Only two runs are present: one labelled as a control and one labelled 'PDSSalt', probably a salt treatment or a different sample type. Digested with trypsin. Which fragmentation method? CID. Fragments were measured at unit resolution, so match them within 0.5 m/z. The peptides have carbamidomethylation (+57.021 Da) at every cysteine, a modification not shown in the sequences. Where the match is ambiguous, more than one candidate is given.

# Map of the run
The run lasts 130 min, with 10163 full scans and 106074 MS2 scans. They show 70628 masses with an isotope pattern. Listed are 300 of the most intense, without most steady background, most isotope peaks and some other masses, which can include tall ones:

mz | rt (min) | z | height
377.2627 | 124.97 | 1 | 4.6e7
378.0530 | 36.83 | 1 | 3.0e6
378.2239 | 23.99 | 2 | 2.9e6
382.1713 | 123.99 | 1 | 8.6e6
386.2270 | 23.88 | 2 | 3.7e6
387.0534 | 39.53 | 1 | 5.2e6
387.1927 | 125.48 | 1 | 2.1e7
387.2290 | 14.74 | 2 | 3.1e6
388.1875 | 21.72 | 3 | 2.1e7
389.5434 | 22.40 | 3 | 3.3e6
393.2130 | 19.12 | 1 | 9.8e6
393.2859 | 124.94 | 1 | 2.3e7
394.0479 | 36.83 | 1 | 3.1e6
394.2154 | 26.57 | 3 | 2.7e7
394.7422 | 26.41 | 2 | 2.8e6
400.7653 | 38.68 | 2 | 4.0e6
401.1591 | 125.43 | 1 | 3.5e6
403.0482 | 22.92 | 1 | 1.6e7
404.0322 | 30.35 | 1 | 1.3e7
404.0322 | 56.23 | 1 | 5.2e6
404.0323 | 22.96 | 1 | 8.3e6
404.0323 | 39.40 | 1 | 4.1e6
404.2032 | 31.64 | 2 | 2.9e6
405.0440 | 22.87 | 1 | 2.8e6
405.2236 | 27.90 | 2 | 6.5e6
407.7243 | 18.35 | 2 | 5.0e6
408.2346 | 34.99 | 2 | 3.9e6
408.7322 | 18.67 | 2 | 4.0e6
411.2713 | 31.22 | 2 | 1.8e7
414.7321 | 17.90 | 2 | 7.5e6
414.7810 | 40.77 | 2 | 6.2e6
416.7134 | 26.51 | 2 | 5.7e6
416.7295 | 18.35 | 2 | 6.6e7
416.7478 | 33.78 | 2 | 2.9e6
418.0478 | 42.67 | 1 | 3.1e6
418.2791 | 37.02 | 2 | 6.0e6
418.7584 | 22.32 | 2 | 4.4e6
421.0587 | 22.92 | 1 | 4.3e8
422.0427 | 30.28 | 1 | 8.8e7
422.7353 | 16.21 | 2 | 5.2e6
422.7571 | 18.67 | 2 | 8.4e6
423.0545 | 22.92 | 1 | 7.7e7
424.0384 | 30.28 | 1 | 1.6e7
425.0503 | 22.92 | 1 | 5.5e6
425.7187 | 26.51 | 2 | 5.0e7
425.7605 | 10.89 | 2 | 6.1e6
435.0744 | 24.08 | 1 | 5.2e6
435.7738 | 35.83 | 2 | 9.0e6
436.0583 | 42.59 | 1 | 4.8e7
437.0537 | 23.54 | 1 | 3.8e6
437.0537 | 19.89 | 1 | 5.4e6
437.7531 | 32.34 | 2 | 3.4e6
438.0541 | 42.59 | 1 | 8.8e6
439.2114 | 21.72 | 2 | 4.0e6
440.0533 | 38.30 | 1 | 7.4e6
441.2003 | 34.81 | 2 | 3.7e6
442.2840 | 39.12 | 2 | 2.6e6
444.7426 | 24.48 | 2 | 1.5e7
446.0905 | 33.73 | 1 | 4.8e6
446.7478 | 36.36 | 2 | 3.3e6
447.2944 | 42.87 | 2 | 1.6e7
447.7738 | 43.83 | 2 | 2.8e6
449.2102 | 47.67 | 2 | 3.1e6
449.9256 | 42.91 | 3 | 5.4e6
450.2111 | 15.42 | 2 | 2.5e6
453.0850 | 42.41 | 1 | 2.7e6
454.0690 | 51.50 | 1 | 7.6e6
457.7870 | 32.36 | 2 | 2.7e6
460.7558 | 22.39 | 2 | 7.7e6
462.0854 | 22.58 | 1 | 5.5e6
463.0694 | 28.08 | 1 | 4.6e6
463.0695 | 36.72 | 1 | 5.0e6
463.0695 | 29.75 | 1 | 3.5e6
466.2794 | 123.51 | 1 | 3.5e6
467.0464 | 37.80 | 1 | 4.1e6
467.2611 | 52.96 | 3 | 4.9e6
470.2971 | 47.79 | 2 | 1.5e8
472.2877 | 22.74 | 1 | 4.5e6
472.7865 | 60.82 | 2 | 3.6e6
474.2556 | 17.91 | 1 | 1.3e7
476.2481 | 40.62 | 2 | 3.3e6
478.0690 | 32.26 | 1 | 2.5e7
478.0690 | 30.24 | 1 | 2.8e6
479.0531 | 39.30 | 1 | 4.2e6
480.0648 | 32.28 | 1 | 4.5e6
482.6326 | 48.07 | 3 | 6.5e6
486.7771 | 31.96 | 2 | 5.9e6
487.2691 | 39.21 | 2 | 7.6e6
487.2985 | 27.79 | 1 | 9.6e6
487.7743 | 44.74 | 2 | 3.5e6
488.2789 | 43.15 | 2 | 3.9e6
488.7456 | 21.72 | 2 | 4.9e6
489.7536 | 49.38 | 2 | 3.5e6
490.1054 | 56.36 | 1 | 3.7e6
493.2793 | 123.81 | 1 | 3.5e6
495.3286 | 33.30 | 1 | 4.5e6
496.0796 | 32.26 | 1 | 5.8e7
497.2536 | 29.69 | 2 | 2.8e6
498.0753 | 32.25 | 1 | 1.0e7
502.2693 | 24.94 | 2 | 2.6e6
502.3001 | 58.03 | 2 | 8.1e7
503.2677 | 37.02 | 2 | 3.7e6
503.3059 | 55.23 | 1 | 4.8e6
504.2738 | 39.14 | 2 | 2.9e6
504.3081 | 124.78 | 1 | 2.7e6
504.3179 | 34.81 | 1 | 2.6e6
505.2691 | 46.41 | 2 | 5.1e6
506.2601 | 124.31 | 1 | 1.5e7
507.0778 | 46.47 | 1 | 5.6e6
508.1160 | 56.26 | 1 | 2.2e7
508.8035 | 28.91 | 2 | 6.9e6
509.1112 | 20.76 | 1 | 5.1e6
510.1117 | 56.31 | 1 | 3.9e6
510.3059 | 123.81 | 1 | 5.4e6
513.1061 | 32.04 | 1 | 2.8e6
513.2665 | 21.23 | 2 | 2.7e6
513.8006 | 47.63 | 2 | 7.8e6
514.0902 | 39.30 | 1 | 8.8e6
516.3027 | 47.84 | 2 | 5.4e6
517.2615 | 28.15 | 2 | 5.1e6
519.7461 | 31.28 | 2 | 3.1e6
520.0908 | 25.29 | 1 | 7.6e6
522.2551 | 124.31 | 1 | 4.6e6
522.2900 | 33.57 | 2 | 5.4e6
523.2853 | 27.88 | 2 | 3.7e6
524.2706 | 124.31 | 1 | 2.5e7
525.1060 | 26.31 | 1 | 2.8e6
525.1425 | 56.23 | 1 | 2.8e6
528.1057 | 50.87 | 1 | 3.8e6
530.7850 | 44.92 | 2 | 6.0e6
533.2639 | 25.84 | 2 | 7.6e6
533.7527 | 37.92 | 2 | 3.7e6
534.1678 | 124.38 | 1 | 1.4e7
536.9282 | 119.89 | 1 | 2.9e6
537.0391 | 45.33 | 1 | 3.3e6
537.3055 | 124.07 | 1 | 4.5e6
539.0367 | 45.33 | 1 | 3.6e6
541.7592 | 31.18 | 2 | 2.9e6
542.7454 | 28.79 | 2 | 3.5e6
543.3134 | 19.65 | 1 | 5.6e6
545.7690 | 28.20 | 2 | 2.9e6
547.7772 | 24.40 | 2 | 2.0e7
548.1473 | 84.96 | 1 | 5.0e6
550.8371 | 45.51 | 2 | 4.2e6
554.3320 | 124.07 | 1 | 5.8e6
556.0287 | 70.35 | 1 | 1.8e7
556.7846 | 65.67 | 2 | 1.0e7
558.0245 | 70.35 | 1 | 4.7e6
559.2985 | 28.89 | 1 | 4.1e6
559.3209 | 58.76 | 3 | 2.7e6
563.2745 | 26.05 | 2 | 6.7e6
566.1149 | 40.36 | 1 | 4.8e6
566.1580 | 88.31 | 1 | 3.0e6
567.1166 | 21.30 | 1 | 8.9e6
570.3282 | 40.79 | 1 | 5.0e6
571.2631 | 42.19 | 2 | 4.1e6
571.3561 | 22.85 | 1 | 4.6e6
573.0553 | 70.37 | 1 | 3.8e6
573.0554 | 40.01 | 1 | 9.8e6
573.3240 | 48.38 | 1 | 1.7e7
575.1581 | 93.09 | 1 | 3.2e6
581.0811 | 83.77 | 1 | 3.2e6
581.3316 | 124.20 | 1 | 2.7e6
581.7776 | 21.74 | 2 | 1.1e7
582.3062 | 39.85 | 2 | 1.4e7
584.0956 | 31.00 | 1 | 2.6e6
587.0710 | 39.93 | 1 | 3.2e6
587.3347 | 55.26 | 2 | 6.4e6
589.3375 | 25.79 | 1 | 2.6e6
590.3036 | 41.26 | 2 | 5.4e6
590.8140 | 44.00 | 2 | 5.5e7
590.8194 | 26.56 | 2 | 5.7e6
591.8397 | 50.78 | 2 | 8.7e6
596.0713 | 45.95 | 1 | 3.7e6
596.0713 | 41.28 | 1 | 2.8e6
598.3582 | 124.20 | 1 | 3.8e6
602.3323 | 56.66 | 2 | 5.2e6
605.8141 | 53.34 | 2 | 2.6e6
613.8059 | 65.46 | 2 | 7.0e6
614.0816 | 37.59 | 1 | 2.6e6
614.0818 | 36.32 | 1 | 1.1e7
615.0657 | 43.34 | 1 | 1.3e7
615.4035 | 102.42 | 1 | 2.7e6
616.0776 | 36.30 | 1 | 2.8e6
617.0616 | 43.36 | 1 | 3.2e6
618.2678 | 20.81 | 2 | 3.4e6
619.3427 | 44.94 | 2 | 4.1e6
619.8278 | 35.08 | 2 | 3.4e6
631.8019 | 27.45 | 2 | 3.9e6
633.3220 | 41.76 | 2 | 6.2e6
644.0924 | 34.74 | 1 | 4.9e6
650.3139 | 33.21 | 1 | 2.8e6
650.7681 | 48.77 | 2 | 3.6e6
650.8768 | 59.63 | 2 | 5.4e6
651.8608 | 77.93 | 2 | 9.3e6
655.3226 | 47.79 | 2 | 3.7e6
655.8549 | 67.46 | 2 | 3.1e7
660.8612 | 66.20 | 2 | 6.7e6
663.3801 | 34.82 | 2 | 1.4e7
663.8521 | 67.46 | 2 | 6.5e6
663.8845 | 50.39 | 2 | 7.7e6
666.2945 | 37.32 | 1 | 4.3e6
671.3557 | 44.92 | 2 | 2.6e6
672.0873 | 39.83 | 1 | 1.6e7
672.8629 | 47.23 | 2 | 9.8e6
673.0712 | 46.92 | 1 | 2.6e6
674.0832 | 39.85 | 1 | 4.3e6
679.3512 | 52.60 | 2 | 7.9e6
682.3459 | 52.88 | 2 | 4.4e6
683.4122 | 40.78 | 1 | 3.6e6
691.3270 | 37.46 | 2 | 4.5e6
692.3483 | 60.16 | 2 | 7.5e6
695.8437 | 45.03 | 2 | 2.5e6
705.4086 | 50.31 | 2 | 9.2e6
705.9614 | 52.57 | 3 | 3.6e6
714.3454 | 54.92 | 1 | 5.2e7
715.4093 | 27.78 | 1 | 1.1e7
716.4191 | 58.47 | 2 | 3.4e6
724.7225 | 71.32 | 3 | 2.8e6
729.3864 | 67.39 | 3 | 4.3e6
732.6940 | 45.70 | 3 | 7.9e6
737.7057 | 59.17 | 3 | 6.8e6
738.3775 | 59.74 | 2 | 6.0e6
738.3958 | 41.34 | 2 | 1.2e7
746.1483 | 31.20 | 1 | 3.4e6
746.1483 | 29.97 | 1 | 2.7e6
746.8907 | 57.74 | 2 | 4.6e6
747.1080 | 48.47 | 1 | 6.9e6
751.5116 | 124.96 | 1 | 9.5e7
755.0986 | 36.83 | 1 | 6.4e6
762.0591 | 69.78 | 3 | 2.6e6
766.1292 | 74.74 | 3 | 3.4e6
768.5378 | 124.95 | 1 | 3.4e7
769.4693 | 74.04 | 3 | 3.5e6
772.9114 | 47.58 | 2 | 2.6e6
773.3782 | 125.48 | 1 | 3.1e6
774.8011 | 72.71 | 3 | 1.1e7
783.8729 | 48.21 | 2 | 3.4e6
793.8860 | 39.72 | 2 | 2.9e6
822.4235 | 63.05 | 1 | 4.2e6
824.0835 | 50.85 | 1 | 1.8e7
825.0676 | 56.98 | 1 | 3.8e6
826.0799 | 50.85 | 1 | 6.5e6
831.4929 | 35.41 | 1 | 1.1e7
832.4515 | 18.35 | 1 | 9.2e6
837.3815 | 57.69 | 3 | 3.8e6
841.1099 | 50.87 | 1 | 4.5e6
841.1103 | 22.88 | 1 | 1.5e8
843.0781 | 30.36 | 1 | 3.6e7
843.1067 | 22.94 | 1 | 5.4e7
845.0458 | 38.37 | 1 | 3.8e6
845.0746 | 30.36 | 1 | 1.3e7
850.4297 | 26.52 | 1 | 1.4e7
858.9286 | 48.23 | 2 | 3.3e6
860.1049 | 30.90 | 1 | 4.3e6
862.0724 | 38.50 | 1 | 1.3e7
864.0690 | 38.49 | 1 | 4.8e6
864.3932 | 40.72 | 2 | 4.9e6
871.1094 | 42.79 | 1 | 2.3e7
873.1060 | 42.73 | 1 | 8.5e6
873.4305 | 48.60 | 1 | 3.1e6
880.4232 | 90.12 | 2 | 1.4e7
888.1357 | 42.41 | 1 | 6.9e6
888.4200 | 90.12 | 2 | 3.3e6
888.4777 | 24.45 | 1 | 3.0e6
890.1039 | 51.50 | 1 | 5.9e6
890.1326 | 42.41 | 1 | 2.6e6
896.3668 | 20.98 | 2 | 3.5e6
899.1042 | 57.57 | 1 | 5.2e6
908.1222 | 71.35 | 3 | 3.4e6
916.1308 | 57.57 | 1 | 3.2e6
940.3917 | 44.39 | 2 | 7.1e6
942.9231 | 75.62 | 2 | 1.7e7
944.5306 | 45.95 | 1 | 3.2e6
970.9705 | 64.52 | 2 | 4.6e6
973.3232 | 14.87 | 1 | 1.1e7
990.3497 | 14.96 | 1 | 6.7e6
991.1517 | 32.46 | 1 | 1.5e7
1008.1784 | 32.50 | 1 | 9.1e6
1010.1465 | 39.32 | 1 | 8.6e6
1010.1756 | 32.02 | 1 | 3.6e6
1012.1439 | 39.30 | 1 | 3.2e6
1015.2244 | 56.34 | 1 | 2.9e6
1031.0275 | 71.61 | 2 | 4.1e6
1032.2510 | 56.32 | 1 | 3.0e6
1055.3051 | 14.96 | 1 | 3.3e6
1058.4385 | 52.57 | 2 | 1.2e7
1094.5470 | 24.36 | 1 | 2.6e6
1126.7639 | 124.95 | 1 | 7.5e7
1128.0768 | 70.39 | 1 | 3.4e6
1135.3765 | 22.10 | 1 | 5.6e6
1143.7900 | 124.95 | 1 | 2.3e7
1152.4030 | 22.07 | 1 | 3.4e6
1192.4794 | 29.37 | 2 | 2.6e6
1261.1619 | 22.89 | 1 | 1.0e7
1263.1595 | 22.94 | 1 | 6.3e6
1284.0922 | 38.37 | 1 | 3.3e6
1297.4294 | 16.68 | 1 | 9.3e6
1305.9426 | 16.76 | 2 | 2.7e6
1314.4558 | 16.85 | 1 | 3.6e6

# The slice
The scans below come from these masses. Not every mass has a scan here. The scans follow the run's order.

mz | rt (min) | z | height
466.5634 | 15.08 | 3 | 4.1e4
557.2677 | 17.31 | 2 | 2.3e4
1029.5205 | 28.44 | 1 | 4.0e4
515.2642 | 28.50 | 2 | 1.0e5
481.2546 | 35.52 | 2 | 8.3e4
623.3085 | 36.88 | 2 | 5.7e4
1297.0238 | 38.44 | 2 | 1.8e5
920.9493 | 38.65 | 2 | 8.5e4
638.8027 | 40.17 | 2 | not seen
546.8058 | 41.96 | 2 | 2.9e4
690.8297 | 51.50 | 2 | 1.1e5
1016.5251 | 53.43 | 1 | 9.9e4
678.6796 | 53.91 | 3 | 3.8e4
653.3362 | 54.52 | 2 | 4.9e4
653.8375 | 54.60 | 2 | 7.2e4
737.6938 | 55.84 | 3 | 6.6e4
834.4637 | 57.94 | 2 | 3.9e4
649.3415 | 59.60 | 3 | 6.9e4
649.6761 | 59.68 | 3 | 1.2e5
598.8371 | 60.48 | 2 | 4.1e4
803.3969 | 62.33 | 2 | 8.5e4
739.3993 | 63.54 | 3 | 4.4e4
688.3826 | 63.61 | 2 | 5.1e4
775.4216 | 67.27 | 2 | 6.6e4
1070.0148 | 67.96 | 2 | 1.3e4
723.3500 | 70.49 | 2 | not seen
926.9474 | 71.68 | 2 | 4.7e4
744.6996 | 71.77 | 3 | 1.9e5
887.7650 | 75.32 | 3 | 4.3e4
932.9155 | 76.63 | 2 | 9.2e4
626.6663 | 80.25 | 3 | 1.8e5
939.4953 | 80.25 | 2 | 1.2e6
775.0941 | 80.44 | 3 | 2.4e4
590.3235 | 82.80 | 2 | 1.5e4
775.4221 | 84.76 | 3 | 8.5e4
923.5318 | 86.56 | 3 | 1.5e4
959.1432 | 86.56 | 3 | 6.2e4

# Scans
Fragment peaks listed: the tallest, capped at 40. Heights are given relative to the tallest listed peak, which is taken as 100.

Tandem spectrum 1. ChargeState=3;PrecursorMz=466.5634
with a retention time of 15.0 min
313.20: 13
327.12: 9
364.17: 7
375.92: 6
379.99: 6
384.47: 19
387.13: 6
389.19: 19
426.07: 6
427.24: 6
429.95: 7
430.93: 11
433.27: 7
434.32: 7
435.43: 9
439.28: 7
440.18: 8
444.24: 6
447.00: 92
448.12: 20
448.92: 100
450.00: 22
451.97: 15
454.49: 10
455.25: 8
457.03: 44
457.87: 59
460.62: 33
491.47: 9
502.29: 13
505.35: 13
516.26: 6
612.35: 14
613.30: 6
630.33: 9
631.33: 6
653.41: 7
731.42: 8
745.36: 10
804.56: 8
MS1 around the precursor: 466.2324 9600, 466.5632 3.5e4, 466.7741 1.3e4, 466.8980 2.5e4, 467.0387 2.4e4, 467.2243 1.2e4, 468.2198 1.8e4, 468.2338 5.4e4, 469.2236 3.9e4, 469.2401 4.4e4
Proposed peptide: TREEHDQLVDR 0.99
Peak labels:
m/z 389.19: y3
m/z 502.29: y4
m/z 630.33: y5
m/z 745.36: y6
m/z 387.13: b3
m/z 516.26: b4
m/z 653.41: b5
m/z 327.12: b5^2+
m/z 384.47: b6^2+
m/z 448.92: b7^2+
m/z 505.35: b8^2+
m/z 612.35: b10^2+ or y5-H2O
m/z 460.62: prec-H2O^3+

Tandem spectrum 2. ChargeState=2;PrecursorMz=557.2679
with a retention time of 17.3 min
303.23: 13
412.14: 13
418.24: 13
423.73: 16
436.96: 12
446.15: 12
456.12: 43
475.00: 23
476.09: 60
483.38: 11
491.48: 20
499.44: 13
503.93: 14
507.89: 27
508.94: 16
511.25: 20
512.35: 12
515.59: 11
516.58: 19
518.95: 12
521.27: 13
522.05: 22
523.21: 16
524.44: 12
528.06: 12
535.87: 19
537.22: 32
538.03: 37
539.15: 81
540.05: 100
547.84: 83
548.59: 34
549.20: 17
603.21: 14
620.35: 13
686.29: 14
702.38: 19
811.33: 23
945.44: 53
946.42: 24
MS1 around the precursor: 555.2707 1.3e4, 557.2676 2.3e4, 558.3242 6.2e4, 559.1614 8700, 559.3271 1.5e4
Proposed peptide: PAGGEVNADAGR 0.99
Peak labels:
m/z 303.23: y3
m/z 418.24: y4
m/z 603.21: y6
m/z 702.38: y7
m/z 945.44: y10
m/z 412.14: b5
m/z 511.25: b6
m/z 811.33: b9
m/z 547.84: prec-H2O^2+
m/z 946.42: y10 M+1

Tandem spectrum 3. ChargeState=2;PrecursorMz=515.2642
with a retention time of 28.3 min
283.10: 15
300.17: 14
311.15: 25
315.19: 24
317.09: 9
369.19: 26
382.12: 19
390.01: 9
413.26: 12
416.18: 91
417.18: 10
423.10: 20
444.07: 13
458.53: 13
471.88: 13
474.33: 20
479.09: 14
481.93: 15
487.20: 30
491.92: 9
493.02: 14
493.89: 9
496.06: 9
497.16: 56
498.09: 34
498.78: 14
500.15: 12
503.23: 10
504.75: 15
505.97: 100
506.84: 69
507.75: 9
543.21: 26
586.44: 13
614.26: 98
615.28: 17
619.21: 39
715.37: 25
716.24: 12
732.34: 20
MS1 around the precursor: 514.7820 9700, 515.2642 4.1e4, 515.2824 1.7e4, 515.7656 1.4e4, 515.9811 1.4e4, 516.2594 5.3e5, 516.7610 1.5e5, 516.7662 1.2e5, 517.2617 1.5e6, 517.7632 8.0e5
Proposed peptide: (+42.01)-ASDGAVATPAK 0.98
Peak labels:
m/z 315.19: y3
m/z 416.18: y4
m/z 487.20: y5
m/z 586.44: y6
m/z 444.07: b5
m/z 543.21: b6
m/z 614.26: b7
m/z 715.37: b8
m/z 505.97: prec-H2O^2+
m/z 417.18: y4 M+1
m/z 615.28: b7 M+1
m/z 716.24: b8 M+1

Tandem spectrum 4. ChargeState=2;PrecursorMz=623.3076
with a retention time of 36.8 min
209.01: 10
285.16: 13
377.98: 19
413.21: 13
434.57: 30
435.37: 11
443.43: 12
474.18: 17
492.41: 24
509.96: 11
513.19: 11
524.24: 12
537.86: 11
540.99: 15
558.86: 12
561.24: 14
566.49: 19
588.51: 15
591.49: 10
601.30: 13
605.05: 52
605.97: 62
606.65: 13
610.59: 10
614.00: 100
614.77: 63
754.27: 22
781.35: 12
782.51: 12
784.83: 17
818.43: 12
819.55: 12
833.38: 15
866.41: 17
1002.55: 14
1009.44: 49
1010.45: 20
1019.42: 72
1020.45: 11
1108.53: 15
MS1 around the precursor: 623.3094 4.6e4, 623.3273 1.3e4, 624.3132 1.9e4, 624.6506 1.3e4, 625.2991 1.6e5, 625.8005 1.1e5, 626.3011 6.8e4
Proposed peptide: HVDISSDFTPK 0.95
Peak labels:
m/z 492.41: y4
m/z 781.35: y7
m/z 1009.44: y9
m/z 1108.53: y10
m/z 754.27: b7
m/z 1002.55: b9
m/z 474.18: y4-H2O
m/z 209.01: a2
m/z 524.24: a5
m/z 614.00: prec-H2O^2+
m/z 1010.45: y9 M+1

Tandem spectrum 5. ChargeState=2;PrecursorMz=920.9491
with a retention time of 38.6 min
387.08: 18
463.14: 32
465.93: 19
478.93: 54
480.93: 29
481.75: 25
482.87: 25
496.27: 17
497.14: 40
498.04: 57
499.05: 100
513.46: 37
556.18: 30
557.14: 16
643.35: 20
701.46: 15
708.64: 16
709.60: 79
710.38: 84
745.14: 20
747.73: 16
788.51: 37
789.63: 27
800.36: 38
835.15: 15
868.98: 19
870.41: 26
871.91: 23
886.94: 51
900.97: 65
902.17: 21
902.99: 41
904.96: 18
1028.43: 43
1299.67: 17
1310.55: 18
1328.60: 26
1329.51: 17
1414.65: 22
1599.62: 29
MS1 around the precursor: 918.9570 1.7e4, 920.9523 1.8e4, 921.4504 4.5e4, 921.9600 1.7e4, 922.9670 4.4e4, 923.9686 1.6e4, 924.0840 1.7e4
Proposed peptide: LQGQDGDVTGEEVPATPK 0.90
Peak labels:
m/z 513.46: y5
m/z 870.41: y8
m/z 1028.43: y10
m/z 1299.67: y13
m/z 1414.65: y14
m/z 1599.62: y16
m/z 800.36: y16^2+
m/z 1328.60: b13
m/z 496.27: y5-NH3
m/z 1310.55: b13-H2O
m/z 1329.51: b13 M+1

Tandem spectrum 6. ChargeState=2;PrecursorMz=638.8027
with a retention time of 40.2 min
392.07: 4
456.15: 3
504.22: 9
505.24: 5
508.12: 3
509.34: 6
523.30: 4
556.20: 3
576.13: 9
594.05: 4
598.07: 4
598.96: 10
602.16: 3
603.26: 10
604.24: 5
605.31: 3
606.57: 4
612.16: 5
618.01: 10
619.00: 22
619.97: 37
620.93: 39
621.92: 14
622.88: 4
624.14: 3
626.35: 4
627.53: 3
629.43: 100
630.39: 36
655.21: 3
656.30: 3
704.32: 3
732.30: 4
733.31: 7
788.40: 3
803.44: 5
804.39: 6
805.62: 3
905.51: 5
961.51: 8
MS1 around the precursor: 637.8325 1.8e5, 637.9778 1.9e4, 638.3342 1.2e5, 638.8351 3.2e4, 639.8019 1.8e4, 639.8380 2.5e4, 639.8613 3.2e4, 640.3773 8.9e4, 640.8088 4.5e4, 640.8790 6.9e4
Proposed peptide: WEQEQIANMK 0.90
Peak labels:
m/z 392.07: y3
m/z 576.13: y5
m/z 704.32: y6
m/z 961.51: y8
m/z 556.20: b4-NH3
m/z 629.43: prec-H2O^2+

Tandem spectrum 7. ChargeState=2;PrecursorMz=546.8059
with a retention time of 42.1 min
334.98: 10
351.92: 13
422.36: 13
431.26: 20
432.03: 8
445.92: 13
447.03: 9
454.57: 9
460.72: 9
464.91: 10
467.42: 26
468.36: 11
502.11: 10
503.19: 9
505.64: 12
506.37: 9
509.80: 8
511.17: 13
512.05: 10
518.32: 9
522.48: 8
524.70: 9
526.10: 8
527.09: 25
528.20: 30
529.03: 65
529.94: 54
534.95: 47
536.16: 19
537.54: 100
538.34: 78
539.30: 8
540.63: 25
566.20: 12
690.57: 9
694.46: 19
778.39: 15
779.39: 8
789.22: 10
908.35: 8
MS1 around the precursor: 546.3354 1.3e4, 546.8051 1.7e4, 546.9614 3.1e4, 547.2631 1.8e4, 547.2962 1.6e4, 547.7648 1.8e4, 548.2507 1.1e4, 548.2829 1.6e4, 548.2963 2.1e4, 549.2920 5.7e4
Proposed peptide: IATLGAVYER 0.98
Peak labels:
m/z 566.20: y4
m/z 694.46: y6
m/z 908.35: y8
m/z 527.09: b6
m/z 789.22: b8 or y7-H2O
m/z 537.54: prec-H2O^2+

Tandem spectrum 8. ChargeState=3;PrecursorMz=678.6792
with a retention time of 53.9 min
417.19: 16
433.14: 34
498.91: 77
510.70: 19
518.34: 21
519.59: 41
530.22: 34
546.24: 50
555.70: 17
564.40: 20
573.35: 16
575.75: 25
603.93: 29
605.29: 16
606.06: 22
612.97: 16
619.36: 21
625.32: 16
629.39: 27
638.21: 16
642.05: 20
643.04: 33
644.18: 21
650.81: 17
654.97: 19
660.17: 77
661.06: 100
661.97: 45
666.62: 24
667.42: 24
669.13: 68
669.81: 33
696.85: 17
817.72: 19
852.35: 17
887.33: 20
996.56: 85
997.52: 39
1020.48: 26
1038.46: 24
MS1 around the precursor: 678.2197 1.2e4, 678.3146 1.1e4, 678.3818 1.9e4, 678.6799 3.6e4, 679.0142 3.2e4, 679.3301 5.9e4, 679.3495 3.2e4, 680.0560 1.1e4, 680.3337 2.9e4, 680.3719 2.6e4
Proposed peptide: EMIQAHCPAPAADIQILR 0.90
Peak labels:
m/z 996.56: y9
m/z 498.91: y9^2+
m/z 887.33: y16^2+
m/z 573.35: b5
m/z 1038.46: b9
m/z 519.59: b9^2+
m/z 603.93: b11^2+
m/z 696.85: b13^2+
m/z 817.72: b15^2+
m/z 625.32: y5-NH3
m/z 852.35: b7-H2O
m/z 1020.48: b9-H2O
m/z 510.70: b9-H2O^2+
m/z 997.52: y9 M+1

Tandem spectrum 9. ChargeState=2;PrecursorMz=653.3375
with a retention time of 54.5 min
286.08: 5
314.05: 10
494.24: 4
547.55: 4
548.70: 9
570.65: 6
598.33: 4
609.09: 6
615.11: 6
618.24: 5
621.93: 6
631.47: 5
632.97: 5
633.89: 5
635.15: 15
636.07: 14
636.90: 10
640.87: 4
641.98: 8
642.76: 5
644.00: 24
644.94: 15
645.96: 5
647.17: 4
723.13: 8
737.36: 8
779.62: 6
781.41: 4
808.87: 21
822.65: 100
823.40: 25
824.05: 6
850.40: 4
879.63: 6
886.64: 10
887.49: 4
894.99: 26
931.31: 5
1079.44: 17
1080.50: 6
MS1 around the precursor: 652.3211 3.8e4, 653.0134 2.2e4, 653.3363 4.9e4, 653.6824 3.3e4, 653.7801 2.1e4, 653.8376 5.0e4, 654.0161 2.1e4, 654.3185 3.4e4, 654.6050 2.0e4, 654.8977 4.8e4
Proposed peptide: LIDNLQDEFAK 0.99
Peak labels:
m/z 494.24: y4
m/z 609.09: y5
m/z 737.36: y6
m/z 850.40: y7
m/z 1079.44: y9
m/z 314.05: a3
m/z 644.00: prec-H2O^2+
m/z 1080.50: y9 M+1

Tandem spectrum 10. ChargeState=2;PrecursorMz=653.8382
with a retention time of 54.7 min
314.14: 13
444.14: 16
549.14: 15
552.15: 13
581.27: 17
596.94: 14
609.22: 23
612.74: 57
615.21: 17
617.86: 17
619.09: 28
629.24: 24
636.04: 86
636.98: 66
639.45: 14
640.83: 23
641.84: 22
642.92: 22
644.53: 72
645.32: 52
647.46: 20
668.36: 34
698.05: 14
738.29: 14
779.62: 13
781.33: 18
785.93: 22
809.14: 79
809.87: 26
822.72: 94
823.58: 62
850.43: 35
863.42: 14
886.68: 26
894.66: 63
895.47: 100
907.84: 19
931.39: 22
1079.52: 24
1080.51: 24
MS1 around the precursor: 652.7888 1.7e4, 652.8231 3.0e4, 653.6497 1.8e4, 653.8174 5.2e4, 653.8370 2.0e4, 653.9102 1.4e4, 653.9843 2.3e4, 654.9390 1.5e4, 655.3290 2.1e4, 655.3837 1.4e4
Proposed peptide: LIDNLQDEFAK as its M+1 isotope 0.65 / PPAM(+15.99)LAEYTLGK 0.10
Peak labels (first sequence):
m/z 609.22: y5
m/z 850.43: y7
m/z 1079.52: y9
m/z 596.94: y10^2+
m/z 314.14: a3
m/z 644.53: prec-H2O^2+

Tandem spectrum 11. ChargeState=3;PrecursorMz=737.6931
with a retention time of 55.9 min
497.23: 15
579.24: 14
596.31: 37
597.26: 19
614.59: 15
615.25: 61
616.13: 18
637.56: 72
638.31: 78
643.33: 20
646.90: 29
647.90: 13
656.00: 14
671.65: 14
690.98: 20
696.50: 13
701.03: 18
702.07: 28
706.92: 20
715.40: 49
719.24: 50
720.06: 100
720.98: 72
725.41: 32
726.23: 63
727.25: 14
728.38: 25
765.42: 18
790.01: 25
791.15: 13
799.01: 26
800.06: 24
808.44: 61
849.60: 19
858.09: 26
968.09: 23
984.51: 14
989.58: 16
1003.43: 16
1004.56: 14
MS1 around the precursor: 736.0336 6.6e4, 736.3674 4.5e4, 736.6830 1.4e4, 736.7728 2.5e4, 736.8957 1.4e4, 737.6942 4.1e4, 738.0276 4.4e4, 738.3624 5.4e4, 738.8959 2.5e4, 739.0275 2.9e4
Proposed peptide: LLGNVVWSNGPENSEPAEGNK 0.90
Peak labels:
m/z 615.25: y6
m/z 671.65: y13^2+
m/z 715.40: y14^2+
m/z 808.44: y15^2+
m/z 858.09: y16^2+
m/z 497.23: b5
m/z 596.31: b6
m/z 690.98: b13^2+
m/z 799.01: b15^2+
m/z 765.42: b7-NH3
m/z 725.41: b14-H2O^2+
m/z 790.01: b15-H2O^2+
m/z 597.26: b6 M+1
m/z 616.13: y6 M+1

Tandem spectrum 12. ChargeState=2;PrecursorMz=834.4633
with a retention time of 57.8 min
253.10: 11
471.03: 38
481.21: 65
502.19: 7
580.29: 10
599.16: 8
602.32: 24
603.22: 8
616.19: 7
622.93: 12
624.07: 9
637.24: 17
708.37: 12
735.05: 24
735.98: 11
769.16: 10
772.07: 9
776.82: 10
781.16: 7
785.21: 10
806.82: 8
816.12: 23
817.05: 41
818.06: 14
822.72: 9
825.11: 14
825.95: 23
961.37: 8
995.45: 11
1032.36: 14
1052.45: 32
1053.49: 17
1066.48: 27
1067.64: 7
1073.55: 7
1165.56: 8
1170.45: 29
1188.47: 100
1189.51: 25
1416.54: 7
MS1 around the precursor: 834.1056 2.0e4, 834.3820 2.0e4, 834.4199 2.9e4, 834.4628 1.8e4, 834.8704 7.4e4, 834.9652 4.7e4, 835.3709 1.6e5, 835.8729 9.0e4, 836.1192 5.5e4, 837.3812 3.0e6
Proposed peptide: APIVVDLQTEPGLSTK 0.90
Peak labels:
m/z 602.32: y6
m/z 481.21: y9^2+
m/z 1073.55: y10
m/z 1188.47: y11
m/z 708.37: b7
m/z 1066.48: b10
m/z 1170.45: y11-H2O
m/z 603.22: y6 M+1
m/z 1067.64: b10 M+1
m/z 1189.51: y11 M+1

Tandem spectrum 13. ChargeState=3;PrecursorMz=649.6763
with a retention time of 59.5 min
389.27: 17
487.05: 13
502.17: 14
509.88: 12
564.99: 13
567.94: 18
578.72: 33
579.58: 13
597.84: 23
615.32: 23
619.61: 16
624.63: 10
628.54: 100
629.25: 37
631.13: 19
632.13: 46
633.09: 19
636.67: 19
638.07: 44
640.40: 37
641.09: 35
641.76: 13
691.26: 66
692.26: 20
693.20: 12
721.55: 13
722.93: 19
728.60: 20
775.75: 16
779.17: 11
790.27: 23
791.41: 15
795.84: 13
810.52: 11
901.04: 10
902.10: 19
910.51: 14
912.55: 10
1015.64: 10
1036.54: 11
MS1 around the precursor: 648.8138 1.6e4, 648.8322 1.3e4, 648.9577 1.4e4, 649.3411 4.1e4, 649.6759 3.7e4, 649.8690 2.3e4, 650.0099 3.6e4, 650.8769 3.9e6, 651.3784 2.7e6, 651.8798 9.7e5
Proposed peptide: YLKDPVIVDLVGEDDQK as its M+1 isotope 0.70
Peak labels:
m/z 691.26: y6
m/z 790.27: y7
m/z 509.88: y9^2+
m/z 578.72: b10^2+
m/z 628.54: b11^2+
m/z 721.55: b13^2+
m/z 779.17: b14^2+
m/z 910.51: b8-H2O
m/z 619.61: b11-H2O^2+
m/z 692.26: y6 M+1
m/z 791.41: y7 M+1

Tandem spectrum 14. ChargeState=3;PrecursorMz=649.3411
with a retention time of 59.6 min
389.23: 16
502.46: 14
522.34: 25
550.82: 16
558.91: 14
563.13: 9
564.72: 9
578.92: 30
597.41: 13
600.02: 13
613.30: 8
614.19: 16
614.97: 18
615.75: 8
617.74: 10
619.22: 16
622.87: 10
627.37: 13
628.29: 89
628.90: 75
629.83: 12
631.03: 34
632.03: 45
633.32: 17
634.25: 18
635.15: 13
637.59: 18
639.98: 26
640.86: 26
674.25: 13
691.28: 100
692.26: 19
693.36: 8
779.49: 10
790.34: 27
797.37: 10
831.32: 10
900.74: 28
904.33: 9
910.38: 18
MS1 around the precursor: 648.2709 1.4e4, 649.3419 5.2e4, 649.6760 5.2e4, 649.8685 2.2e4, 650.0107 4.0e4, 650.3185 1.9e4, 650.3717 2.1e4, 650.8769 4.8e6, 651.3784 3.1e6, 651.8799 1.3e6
Proposed peptide: YLKDPVIVDLVGEDDQK 0.99
Peak labels:
m/z 634.25: y5
m/z 691.28: y6
m/z 790.34: y7
m/z 522.34: b9^2+
m/z 578.92: b10^2+
m/z 628.29: b11^2+
m/z 900.74: b16^2+
m/z 674.25: y6-NH3
m/z 692.26: y6 M+1

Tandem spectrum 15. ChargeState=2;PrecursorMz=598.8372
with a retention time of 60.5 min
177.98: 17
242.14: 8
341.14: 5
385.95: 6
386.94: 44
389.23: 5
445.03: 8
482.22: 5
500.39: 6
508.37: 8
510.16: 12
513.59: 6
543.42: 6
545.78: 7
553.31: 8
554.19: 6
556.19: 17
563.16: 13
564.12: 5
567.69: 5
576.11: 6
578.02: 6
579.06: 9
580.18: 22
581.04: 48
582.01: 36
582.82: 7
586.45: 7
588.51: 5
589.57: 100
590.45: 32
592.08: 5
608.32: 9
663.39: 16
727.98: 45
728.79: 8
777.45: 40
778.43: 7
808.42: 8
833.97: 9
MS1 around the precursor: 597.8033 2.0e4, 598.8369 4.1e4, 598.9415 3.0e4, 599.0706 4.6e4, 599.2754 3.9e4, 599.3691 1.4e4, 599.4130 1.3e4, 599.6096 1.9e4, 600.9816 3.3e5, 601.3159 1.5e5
Proposed peptide: unknown

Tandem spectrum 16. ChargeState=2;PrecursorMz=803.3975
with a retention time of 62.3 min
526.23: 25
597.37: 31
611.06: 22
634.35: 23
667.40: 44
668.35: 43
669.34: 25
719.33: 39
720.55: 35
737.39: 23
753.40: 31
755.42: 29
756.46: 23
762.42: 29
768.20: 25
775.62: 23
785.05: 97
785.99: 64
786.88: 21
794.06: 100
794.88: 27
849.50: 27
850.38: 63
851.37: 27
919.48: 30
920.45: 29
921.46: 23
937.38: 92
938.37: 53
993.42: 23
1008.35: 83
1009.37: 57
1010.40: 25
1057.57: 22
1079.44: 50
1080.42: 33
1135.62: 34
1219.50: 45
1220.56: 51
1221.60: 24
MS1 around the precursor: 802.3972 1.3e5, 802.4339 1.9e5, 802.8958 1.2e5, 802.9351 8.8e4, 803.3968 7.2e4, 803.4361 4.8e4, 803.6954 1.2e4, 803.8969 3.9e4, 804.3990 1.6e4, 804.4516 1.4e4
Proposed peptide: LLADLAASMDDGDVAK as its M+1 isotope 0.90
Peak labels:
m/z 719.33: y7
m/z 850.38: y8
m/z 937.38: y9
m/z 1008.35: y10
m/z 1079.44: y11
m/z 526.23: b5
m/z 597.37: b6
m/z 755.42: b8
m/z 737.39: b8-H2O
m/z 794.06: prec-H2O^2+
m/z 851.37: y8 M+1
m/z 938.37: y9 M+1
m/z 1009.37: y10 M+1
m/z 1080.42: y11 M+1

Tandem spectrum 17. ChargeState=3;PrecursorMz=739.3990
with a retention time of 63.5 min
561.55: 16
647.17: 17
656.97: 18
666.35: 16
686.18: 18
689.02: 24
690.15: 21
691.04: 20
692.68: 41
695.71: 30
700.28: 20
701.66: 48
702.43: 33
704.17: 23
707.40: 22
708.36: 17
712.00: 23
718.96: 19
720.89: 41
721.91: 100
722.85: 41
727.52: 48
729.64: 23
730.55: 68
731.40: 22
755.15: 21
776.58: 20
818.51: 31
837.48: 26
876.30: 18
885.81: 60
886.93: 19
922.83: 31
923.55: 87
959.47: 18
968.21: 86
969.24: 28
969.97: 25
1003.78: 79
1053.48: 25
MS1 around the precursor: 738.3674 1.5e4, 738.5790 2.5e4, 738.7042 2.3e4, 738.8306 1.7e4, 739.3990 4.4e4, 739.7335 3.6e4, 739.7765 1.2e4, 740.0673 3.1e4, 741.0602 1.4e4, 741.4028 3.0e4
Proposed peptide: LPAPTKPLPFTSEELEFTAK 0.90
Peak labels:
m/z 837.48: y7
m/z 1053.48: y9
m/z 700.28: y12^2+
m/z 968.21: y17^2+
m/z 1003.78: y18^2+
m/z 818.51: b8
m/z 755.15: b14^2+
m/z 876.30: b16^2+

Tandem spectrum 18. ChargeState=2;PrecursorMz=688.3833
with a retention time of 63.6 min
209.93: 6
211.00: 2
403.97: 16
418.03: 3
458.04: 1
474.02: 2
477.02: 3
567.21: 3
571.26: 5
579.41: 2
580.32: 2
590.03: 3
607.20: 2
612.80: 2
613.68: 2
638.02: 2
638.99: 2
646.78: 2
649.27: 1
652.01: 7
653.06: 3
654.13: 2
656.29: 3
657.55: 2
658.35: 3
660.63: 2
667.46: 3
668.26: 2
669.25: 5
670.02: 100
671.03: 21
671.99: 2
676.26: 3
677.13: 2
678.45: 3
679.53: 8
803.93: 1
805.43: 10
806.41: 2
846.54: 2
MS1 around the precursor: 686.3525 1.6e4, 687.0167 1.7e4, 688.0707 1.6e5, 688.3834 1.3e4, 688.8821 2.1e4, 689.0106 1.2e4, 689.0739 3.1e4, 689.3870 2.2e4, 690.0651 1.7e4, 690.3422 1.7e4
Proposed peptide: IETNIFSPVLSR 0.90
Peak labels:
m/z 658.35: y6
m/z 567.21: y10^2+
m/z 805.43: y7 or b7
m/z 679.53: prec-H2O^2+

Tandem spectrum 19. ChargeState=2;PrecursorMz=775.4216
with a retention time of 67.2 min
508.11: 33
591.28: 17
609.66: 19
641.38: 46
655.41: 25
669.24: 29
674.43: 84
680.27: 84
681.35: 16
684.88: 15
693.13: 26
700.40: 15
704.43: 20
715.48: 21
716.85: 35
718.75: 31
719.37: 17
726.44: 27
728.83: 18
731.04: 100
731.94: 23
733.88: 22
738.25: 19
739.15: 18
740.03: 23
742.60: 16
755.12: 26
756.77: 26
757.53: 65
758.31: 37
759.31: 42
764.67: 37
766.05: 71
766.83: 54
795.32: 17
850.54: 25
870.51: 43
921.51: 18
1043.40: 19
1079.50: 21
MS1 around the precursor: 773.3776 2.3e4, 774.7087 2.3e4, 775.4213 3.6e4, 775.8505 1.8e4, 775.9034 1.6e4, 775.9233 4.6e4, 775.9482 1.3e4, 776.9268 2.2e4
Proposed peptide: IPLFSAAGLPHNEIA 0.99
Peak labels:
m/z 680.27: y6
m/z 850.54: y8
m/z 921.51: y9
m/z 1079.50: y11
m/z 718.75: y14^2+
m/z 700.40: b7
m/z 757.53: b8
m/z 870.51: b9
m/z 674.43: b13^2+
m/z 731.04: b14^2+
m/z 766.05: prec-H2O^2+
m/z 681.35: y6 M+1

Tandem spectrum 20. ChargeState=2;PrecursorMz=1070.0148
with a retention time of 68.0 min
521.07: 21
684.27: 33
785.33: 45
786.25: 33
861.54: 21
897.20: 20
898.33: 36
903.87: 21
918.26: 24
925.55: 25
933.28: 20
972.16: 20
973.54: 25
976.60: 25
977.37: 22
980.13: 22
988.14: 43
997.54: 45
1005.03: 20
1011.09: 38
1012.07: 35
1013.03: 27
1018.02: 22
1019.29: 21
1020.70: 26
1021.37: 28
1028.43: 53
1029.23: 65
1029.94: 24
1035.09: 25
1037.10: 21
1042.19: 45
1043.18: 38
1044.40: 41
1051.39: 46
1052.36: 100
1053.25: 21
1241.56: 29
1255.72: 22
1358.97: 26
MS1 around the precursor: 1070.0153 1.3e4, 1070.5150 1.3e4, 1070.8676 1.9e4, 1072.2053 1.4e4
Proposed peptide: LIAECQAADAVVLTYACDR 0.99
Peak labels:
m/z 521.07: y4
m/z 684.27: y5
m/z 785.33: y6
m/z 898.33: y7
m/z 997.54: y8
m/z 972.16: b9
m/z 1241.56: b12

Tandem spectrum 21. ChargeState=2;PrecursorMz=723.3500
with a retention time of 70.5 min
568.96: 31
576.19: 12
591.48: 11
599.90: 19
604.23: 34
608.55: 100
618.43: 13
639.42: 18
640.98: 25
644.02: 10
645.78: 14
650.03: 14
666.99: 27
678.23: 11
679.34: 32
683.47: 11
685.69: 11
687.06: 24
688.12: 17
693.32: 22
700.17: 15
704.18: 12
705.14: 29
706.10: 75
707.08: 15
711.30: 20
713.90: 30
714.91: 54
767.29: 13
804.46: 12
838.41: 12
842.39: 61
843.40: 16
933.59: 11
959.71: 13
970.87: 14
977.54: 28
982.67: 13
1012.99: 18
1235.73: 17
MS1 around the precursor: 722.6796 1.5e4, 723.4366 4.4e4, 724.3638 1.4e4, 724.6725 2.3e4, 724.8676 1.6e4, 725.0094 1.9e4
Proposed peptide: DDPYIYAFNSLK 0.90
Peak labels:
m/z 679.34: y6
m/z 842.39: y7
m/z 604.23: b5
m/z 767.29: b6
m/z 838.41: b7
m/z 576.19: a5
m/z 608.55: y10^2+ or y5
m/z 713.90: prec-H2O^2+
m/z 843.40: y7 M+1

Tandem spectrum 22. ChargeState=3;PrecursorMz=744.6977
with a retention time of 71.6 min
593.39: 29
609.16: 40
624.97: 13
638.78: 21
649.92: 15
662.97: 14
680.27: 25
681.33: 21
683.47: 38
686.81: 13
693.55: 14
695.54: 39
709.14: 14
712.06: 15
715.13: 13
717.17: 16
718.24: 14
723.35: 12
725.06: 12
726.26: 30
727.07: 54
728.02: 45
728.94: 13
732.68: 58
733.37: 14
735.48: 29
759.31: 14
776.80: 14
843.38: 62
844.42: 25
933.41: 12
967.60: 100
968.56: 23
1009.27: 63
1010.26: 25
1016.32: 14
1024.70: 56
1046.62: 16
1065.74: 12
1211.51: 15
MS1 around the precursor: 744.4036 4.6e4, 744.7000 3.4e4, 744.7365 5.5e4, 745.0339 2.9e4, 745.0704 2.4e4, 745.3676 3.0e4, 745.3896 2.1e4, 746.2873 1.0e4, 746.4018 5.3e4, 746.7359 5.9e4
Proposed peptide: IANPDFKDDPYIYAFDSLK 0.90
Peak labels:
m/z 609.16: y5
m/z 680.27: y6
m/z 843.38: y7
m/z 967.60: y16^2+
m/z 1024.70: y17^2+
m/z 683.47: y17^3+
m/z 1016.32: b9
m/z 638.78: b11^2+
m/z 695.54: b12^2+
m/z 776.80: b13^2+
m/z 844.42: y7 M+1

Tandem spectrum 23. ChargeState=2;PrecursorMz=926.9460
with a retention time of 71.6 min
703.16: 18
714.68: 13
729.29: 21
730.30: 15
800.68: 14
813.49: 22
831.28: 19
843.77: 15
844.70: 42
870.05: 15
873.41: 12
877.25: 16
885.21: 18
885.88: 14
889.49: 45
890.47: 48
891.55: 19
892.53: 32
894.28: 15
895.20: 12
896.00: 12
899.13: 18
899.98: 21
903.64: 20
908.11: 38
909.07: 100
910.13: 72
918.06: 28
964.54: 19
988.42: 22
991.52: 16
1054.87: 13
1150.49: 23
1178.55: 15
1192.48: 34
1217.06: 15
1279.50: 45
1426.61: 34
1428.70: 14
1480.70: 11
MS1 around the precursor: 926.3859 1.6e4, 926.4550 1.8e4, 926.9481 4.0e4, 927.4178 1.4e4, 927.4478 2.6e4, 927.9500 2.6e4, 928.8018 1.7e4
Proposed peptide: NLAQFSGFVWTDNPEK 0.99
Peak labels:
m/z 703.16: y6
m/z 889.49: y7
m/z 988.42: y8
m/z 1192.48: y10
m/z 1279.50: y11
m/z 1426.61: y12
m/z 813.49: y14^2+
m/z 870.05: y15^2+
m/z 964.54: b9
m/z 1150.49: b10
m/z 1480.70: b13
m/z 918.06: prec-H2O^2+

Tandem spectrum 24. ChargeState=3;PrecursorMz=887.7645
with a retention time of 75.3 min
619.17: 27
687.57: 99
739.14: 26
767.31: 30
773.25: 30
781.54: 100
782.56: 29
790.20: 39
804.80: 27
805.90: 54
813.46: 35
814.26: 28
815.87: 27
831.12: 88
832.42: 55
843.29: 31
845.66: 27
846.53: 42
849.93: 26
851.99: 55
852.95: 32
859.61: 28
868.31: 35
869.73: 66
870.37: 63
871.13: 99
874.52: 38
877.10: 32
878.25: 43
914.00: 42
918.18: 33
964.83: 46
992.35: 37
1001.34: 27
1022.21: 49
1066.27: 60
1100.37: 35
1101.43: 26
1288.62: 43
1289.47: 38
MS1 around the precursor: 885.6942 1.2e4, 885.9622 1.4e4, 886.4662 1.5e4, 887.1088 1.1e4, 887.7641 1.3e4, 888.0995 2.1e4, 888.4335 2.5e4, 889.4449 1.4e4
Proposed peptide: AAEAFEDPGLVGMPQLN(+0.98)GTTALSNTR 0.45 / AAEAFEDPGLVGMPQLNGTTALSN(+0.98)TR 0.05
Peak labels (first sequence):
m/z 687.57: y13^2+
m/z 781.54: y15^2+
m/z 964.83: y19^2+
m/z 1022.21: y20^2+
m/z 619.17: b6
m/z 1001.34: b10
m/z 1100.37: b11
m/z 1288.62: b13
m/z 804.80: b16-H2O^2+
m/z 831.12: y16^2+ or b8
m/z 1101.43: b11 M+1
m/z 1289.47: b13 M+1

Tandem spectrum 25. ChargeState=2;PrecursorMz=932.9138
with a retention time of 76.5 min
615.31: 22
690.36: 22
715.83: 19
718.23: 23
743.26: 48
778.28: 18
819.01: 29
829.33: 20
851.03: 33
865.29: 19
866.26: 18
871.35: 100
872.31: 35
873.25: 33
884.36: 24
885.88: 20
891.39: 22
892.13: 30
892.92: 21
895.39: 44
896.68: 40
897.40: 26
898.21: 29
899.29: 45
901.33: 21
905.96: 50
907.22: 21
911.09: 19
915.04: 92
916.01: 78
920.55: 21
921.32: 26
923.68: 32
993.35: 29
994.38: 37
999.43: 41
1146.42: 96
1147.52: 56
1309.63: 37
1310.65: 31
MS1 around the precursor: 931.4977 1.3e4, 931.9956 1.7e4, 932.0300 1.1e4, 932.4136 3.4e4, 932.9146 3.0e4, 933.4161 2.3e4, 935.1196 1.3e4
Proposed peptide: LDYYYFQGAEEYFR as its M+1 isotope 0.85
Peak labels:
m/z 743.26: y5
m/z 871.35: y7
m/z 999.43: y8
m/z 1146.42: y9
m/z 1309.63: y10
m/z 718.23: b5
m/z 865.29: b6
m/z 993.35: b7
m/z 690.36: a5
m/z 923.68: prec-H2O^2+
m/z 872.31: y7 M+1
m/z 1147.52: y9 M+1
m/z 1310.65: y10 M+1

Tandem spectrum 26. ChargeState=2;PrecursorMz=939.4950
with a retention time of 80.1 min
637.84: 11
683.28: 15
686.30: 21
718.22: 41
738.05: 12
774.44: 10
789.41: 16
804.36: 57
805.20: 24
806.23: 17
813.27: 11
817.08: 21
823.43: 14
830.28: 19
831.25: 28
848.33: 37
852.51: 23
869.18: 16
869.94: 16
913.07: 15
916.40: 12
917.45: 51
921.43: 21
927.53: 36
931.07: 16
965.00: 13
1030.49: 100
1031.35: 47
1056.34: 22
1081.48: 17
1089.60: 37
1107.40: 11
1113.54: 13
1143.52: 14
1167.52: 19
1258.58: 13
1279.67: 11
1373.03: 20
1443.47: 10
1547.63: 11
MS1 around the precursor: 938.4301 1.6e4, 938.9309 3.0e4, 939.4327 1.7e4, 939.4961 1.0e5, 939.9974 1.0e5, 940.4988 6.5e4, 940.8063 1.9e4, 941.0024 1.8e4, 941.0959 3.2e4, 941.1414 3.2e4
Proposed peptide: SGTLFDNILITDDAALAK 0.90
Peak labels:
m/z 804.36: y8
m/z 917.45: y9
m/z 1030.49: y10
m/z 1143.52: y11
m/z 817.08: y15^2+
m/z 848.33: b8
m/z 1547.63: b15
m/z 686.30: y7-NH3
m/z 718.22: b7-NH3
m/z 830.28: b8-H2O
m/z 831.25: b8-NH3
m/z 805.20: y8 M+1
m/z 1031.35: y10 M+1

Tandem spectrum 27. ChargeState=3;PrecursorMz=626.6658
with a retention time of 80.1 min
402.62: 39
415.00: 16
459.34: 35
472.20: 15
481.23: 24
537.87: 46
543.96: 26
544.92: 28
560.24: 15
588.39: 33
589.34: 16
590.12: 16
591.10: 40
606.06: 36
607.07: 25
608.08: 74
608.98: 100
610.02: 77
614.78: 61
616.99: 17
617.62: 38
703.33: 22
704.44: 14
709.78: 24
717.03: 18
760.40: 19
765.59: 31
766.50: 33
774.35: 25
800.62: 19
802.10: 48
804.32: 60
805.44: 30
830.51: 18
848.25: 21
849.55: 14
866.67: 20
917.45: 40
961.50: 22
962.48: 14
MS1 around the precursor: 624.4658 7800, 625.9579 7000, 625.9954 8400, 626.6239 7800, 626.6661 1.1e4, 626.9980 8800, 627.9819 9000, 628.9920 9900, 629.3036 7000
Same neutral mass as scan 26, in a different charge state and at about the same time. Recurring here: scan 26's b8, y8 and y9.
Proposed peptide: SGTLFDNILITDDAALAK 0.90
Peak labels:
m/z 703.33: y7
m/z 804.32: y8
m/z 917.45: y9
m/z 459.34: y9^2+
m/z 760.40: y14^2+
m/z 848.25: b8
m/z 961.50: b9
m/z 481.23: b9^2+
m/z 537.87: b10^2+
m/z 774.35: b15^2+
m/z 866.67: b17^2+
m/z 472.20: b9-H2O^2+
m/z 765.59: b15-H2O^2+
m/z 588.39: y6 or b11^2+
m/z 805.44: y8 M+1
m/z 962.48: b9 M+1

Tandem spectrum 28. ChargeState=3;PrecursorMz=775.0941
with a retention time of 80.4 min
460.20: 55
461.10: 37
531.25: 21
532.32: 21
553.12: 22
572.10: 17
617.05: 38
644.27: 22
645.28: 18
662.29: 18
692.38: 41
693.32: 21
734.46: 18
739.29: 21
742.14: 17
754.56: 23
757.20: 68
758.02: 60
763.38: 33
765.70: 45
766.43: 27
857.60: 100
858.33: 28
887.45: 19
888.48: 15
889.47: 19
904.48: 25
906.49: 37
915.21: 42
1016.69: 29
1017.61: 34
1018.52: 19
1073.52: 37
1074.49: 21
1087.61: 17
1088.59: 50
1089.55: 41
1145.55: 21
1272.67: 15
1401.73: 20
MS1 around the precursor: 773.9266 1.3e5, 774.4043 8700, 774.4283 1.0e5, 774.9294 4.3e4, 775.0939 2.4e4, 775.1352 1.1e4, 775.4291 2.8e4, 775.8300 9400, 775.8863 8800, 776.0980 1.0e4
Proposed peptide: GIGNGLPLGAVVTTPEIASVMAQK 0.60
Peak labels:
m/z 734.46: y7
m/z 1073.52: y10
m/z 858.33: y17^2+
m/z 906.49: y18^2+
m/z 739.29: b16^2+
m/z 617.05: b14-H2O^2+
m/z 915.21: b20-H2O^2+
m/z 1074.49: y10 M+1

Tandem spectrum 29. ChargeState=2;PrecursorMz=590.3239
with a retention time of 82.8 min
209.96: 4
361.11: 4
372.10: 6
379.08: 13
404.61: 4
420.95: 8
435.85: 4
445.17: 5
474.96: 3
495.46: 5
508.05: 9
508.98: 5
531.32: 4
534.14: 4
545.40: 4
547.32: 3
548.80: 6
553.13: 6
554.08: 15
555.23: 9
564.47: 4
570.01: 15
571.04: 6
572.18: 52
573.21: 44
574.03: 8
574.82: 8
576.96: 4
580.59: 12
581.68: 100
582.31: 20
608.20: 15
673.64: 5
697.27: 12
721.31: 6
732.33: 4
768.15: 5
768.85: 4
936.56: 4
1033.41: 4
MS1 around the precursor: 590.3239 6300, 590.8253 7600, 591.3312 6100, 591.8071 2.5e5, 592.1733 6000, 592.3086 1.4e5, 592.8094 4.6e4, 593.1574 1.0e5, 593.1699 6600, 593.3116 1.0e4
Proposed peptide: (-17.03)-QFLSLYQGLK 0.70
Peak labels:
m/z 445.17: y4
m/z 608.20: y5
m/z 721.31: y6
m/z 361.11: y6^2+
m/z 404.61: y7^2+
m/z 372.10: b3
m/z 572.18: b5
m/z 1033.41: b9
m/z 554.08: b5-H2O
m/z 581.68: prec-H2O^2+
m/z 582.31: prec-NH3^2+

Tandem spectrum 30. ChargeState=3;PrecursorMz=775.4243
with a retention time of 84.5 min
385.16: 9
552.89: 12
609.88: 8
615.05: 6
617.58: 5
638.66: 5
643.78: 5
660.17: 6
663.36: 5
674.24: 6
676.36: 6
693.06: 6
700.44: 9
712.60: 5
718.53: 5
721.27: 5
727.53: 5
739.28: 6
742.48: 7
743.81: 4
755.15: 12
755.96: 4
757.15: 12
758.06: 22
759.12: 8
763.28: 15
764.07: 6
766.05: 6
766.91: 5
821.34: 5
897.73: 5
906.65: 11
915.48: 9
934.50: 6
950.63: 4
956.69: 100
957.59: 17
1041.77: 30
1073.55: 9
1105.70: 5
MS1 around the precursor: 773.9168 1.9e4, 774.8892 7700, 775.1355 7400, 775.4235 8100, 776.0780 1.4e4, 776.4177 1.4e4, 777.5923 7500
Proposed peptide: GIGN(+0.98)GLPLGAVVTTPEIASVMAQK 0.35
Peak labels:
m/z 663.36: y6
m/z 1073.55: y10
m/z 906.65: y18^2+
m/z 950.63: b11
m/z 763.28: b9-NH3
m/z 915.48: b20-H2O^2+

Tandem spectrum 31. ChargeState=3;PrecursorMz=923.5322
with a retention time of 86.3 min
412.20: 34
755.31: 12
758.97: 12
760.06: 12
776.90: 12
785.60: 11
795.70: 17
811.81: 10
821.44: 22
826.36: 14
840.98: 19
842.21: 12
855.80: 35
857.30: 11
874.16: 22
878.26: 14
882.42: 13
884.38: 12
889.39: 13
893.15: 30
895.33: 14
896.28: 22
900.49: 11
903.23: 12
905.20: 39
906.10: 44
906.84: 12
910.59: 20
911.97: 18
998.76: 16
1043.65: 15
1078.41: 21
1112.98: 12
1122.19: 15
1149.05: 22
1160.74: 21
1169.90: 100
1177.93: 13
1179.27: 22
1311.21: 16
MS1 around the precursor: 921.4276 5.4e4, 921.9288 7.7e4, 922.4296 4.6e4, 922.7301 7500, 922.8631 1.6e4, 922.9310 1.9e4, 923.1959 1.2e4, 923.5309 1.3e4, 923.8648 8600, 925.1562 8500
Proposed peptide: no peptide assigned

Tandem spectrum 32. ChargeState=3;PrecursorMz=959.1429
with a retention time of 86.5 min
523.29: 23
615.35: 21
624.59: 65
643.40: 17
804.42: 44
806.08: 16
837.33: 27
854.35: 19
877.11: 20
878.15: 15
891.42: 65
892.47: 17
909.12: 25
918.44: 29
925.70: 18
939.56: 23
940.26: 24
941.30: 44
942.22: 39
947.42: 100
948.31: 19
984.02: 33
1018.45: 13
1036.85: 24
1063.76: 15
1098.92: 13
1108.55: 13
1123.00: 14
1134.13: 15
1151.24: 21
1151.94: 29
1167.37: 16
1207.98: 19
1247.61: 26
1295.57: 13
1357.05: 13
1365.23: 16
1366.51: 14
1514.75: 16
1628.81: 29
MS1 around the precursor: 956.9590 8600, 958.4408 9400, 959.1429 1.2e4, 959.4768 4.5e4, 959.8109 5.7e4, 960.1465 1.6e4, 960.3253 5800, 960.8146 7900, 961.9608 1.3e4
Proposed peptide: SLFLLSGGGNDFSAFDPSTASPQAYVVK 0.90
Peak labels:
m/z 804.42: y7
m/z 891.42: y8
m/z 1063.76: y10
m/z 1247.61: y12
m/z 624.59: y12^2+
m/z 1151.94: y23^2+
m/z 1207.98: y24^2+
m/z 1295.57: b13
m/z 1366.51: b14
m/z 1628.81: b16
m/z 1036.85: b21^2+
m/z 1365.23: b27^2+
m/z 643.40: b6-H2O
m/z 806.08: b16-H2O^2+
m/z 854.35: b17-H2O^2+
m/z 984.02: b20-H2O^2+
m/z 918.44: a10
m/z 892.47: y8 M+1

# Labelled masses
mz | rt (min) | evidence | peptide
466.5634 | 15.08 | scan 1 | TREEHDQLVDR
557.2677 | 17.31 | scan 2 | PAGGEVNADAGR
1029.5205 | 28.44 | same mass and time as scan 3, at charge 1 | (+42.01)-ASDGAVATPAK
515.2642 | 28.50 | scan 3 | (+42.01)-ASDGAVATPAK
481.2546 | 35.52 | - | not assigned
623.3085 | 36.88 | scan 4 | HVDISSDFTPK
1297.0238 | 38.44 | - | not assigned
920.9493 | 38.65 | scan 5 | LQGQDGDVTGEEVPATPK
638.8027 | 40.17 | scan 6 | WEQEQIANMK
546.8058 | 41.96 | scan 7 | IATLGAVYER
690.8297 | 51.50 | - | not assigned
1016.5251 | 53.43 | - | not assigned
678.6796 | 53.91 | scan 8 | EMIQAHCPAPAADIQILR
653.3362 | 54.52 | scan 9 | LIDNLQDEFAK
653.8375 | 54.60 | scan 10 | LIDNLQDEFAK as its M+1 isotope (uncertain)
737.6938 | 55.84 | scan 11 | LLGNVVWSNGPENSEPAEGNK
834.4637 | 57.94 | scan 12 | APIVVDLQTEPGLSTK
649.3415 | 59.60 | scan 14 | YLKDPVIVDLVGEDDQK
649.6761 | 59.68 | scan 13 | YLKDPVIVDLVGEDDQK as its M+1 isotope (uncertain)
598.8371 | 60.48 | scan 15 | not assigned
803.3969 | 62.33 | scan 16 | LLADLAASMDDGDVAK as its M+1 isotope
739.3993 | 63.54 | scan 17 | LPAPTKPLPFTSEELEFTAK
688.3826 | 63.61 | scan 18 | IETNIFSPVLSR
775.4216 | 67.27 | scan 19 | IPLFSAAGLPHNEIA
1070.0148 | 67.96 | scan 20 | LIAECQAADAVVLTYACDR
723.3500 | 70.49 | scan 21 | DDPYIYAFNSLK
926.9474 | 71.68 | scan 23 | NLAQFSGFVWTDNPEK
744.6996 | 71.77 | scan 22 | IANPDFKDDPYIYAFDSLK
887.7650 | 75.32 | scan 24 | AAEAFEDPGLVGMPQLN(+0.98)GTTALSNTR (only a guess)
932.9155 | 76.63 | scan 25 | LDYYYFQGAEEYFR as its M+1 isotope
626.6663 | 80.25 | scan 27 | SGTLFDNILITDDAALAK
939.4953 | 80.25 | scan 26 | SGTLFDNILITDDAALAK
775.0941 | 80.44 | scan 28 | GIGNGLPLGAVVTTPEIASVMAQK (uncertain)
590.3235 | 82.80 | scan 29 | (-17.03)-QFLSLYQGLK (uncertain)
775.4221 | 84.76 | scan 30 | GIGN(+0.98)GLPLGAVVTTPEIASVMAQK (only a guess)
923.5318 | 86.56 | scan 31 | not assigned
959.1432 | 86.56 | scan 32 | SLFLLSGGGNDFSAFDPSTASPQAYVVK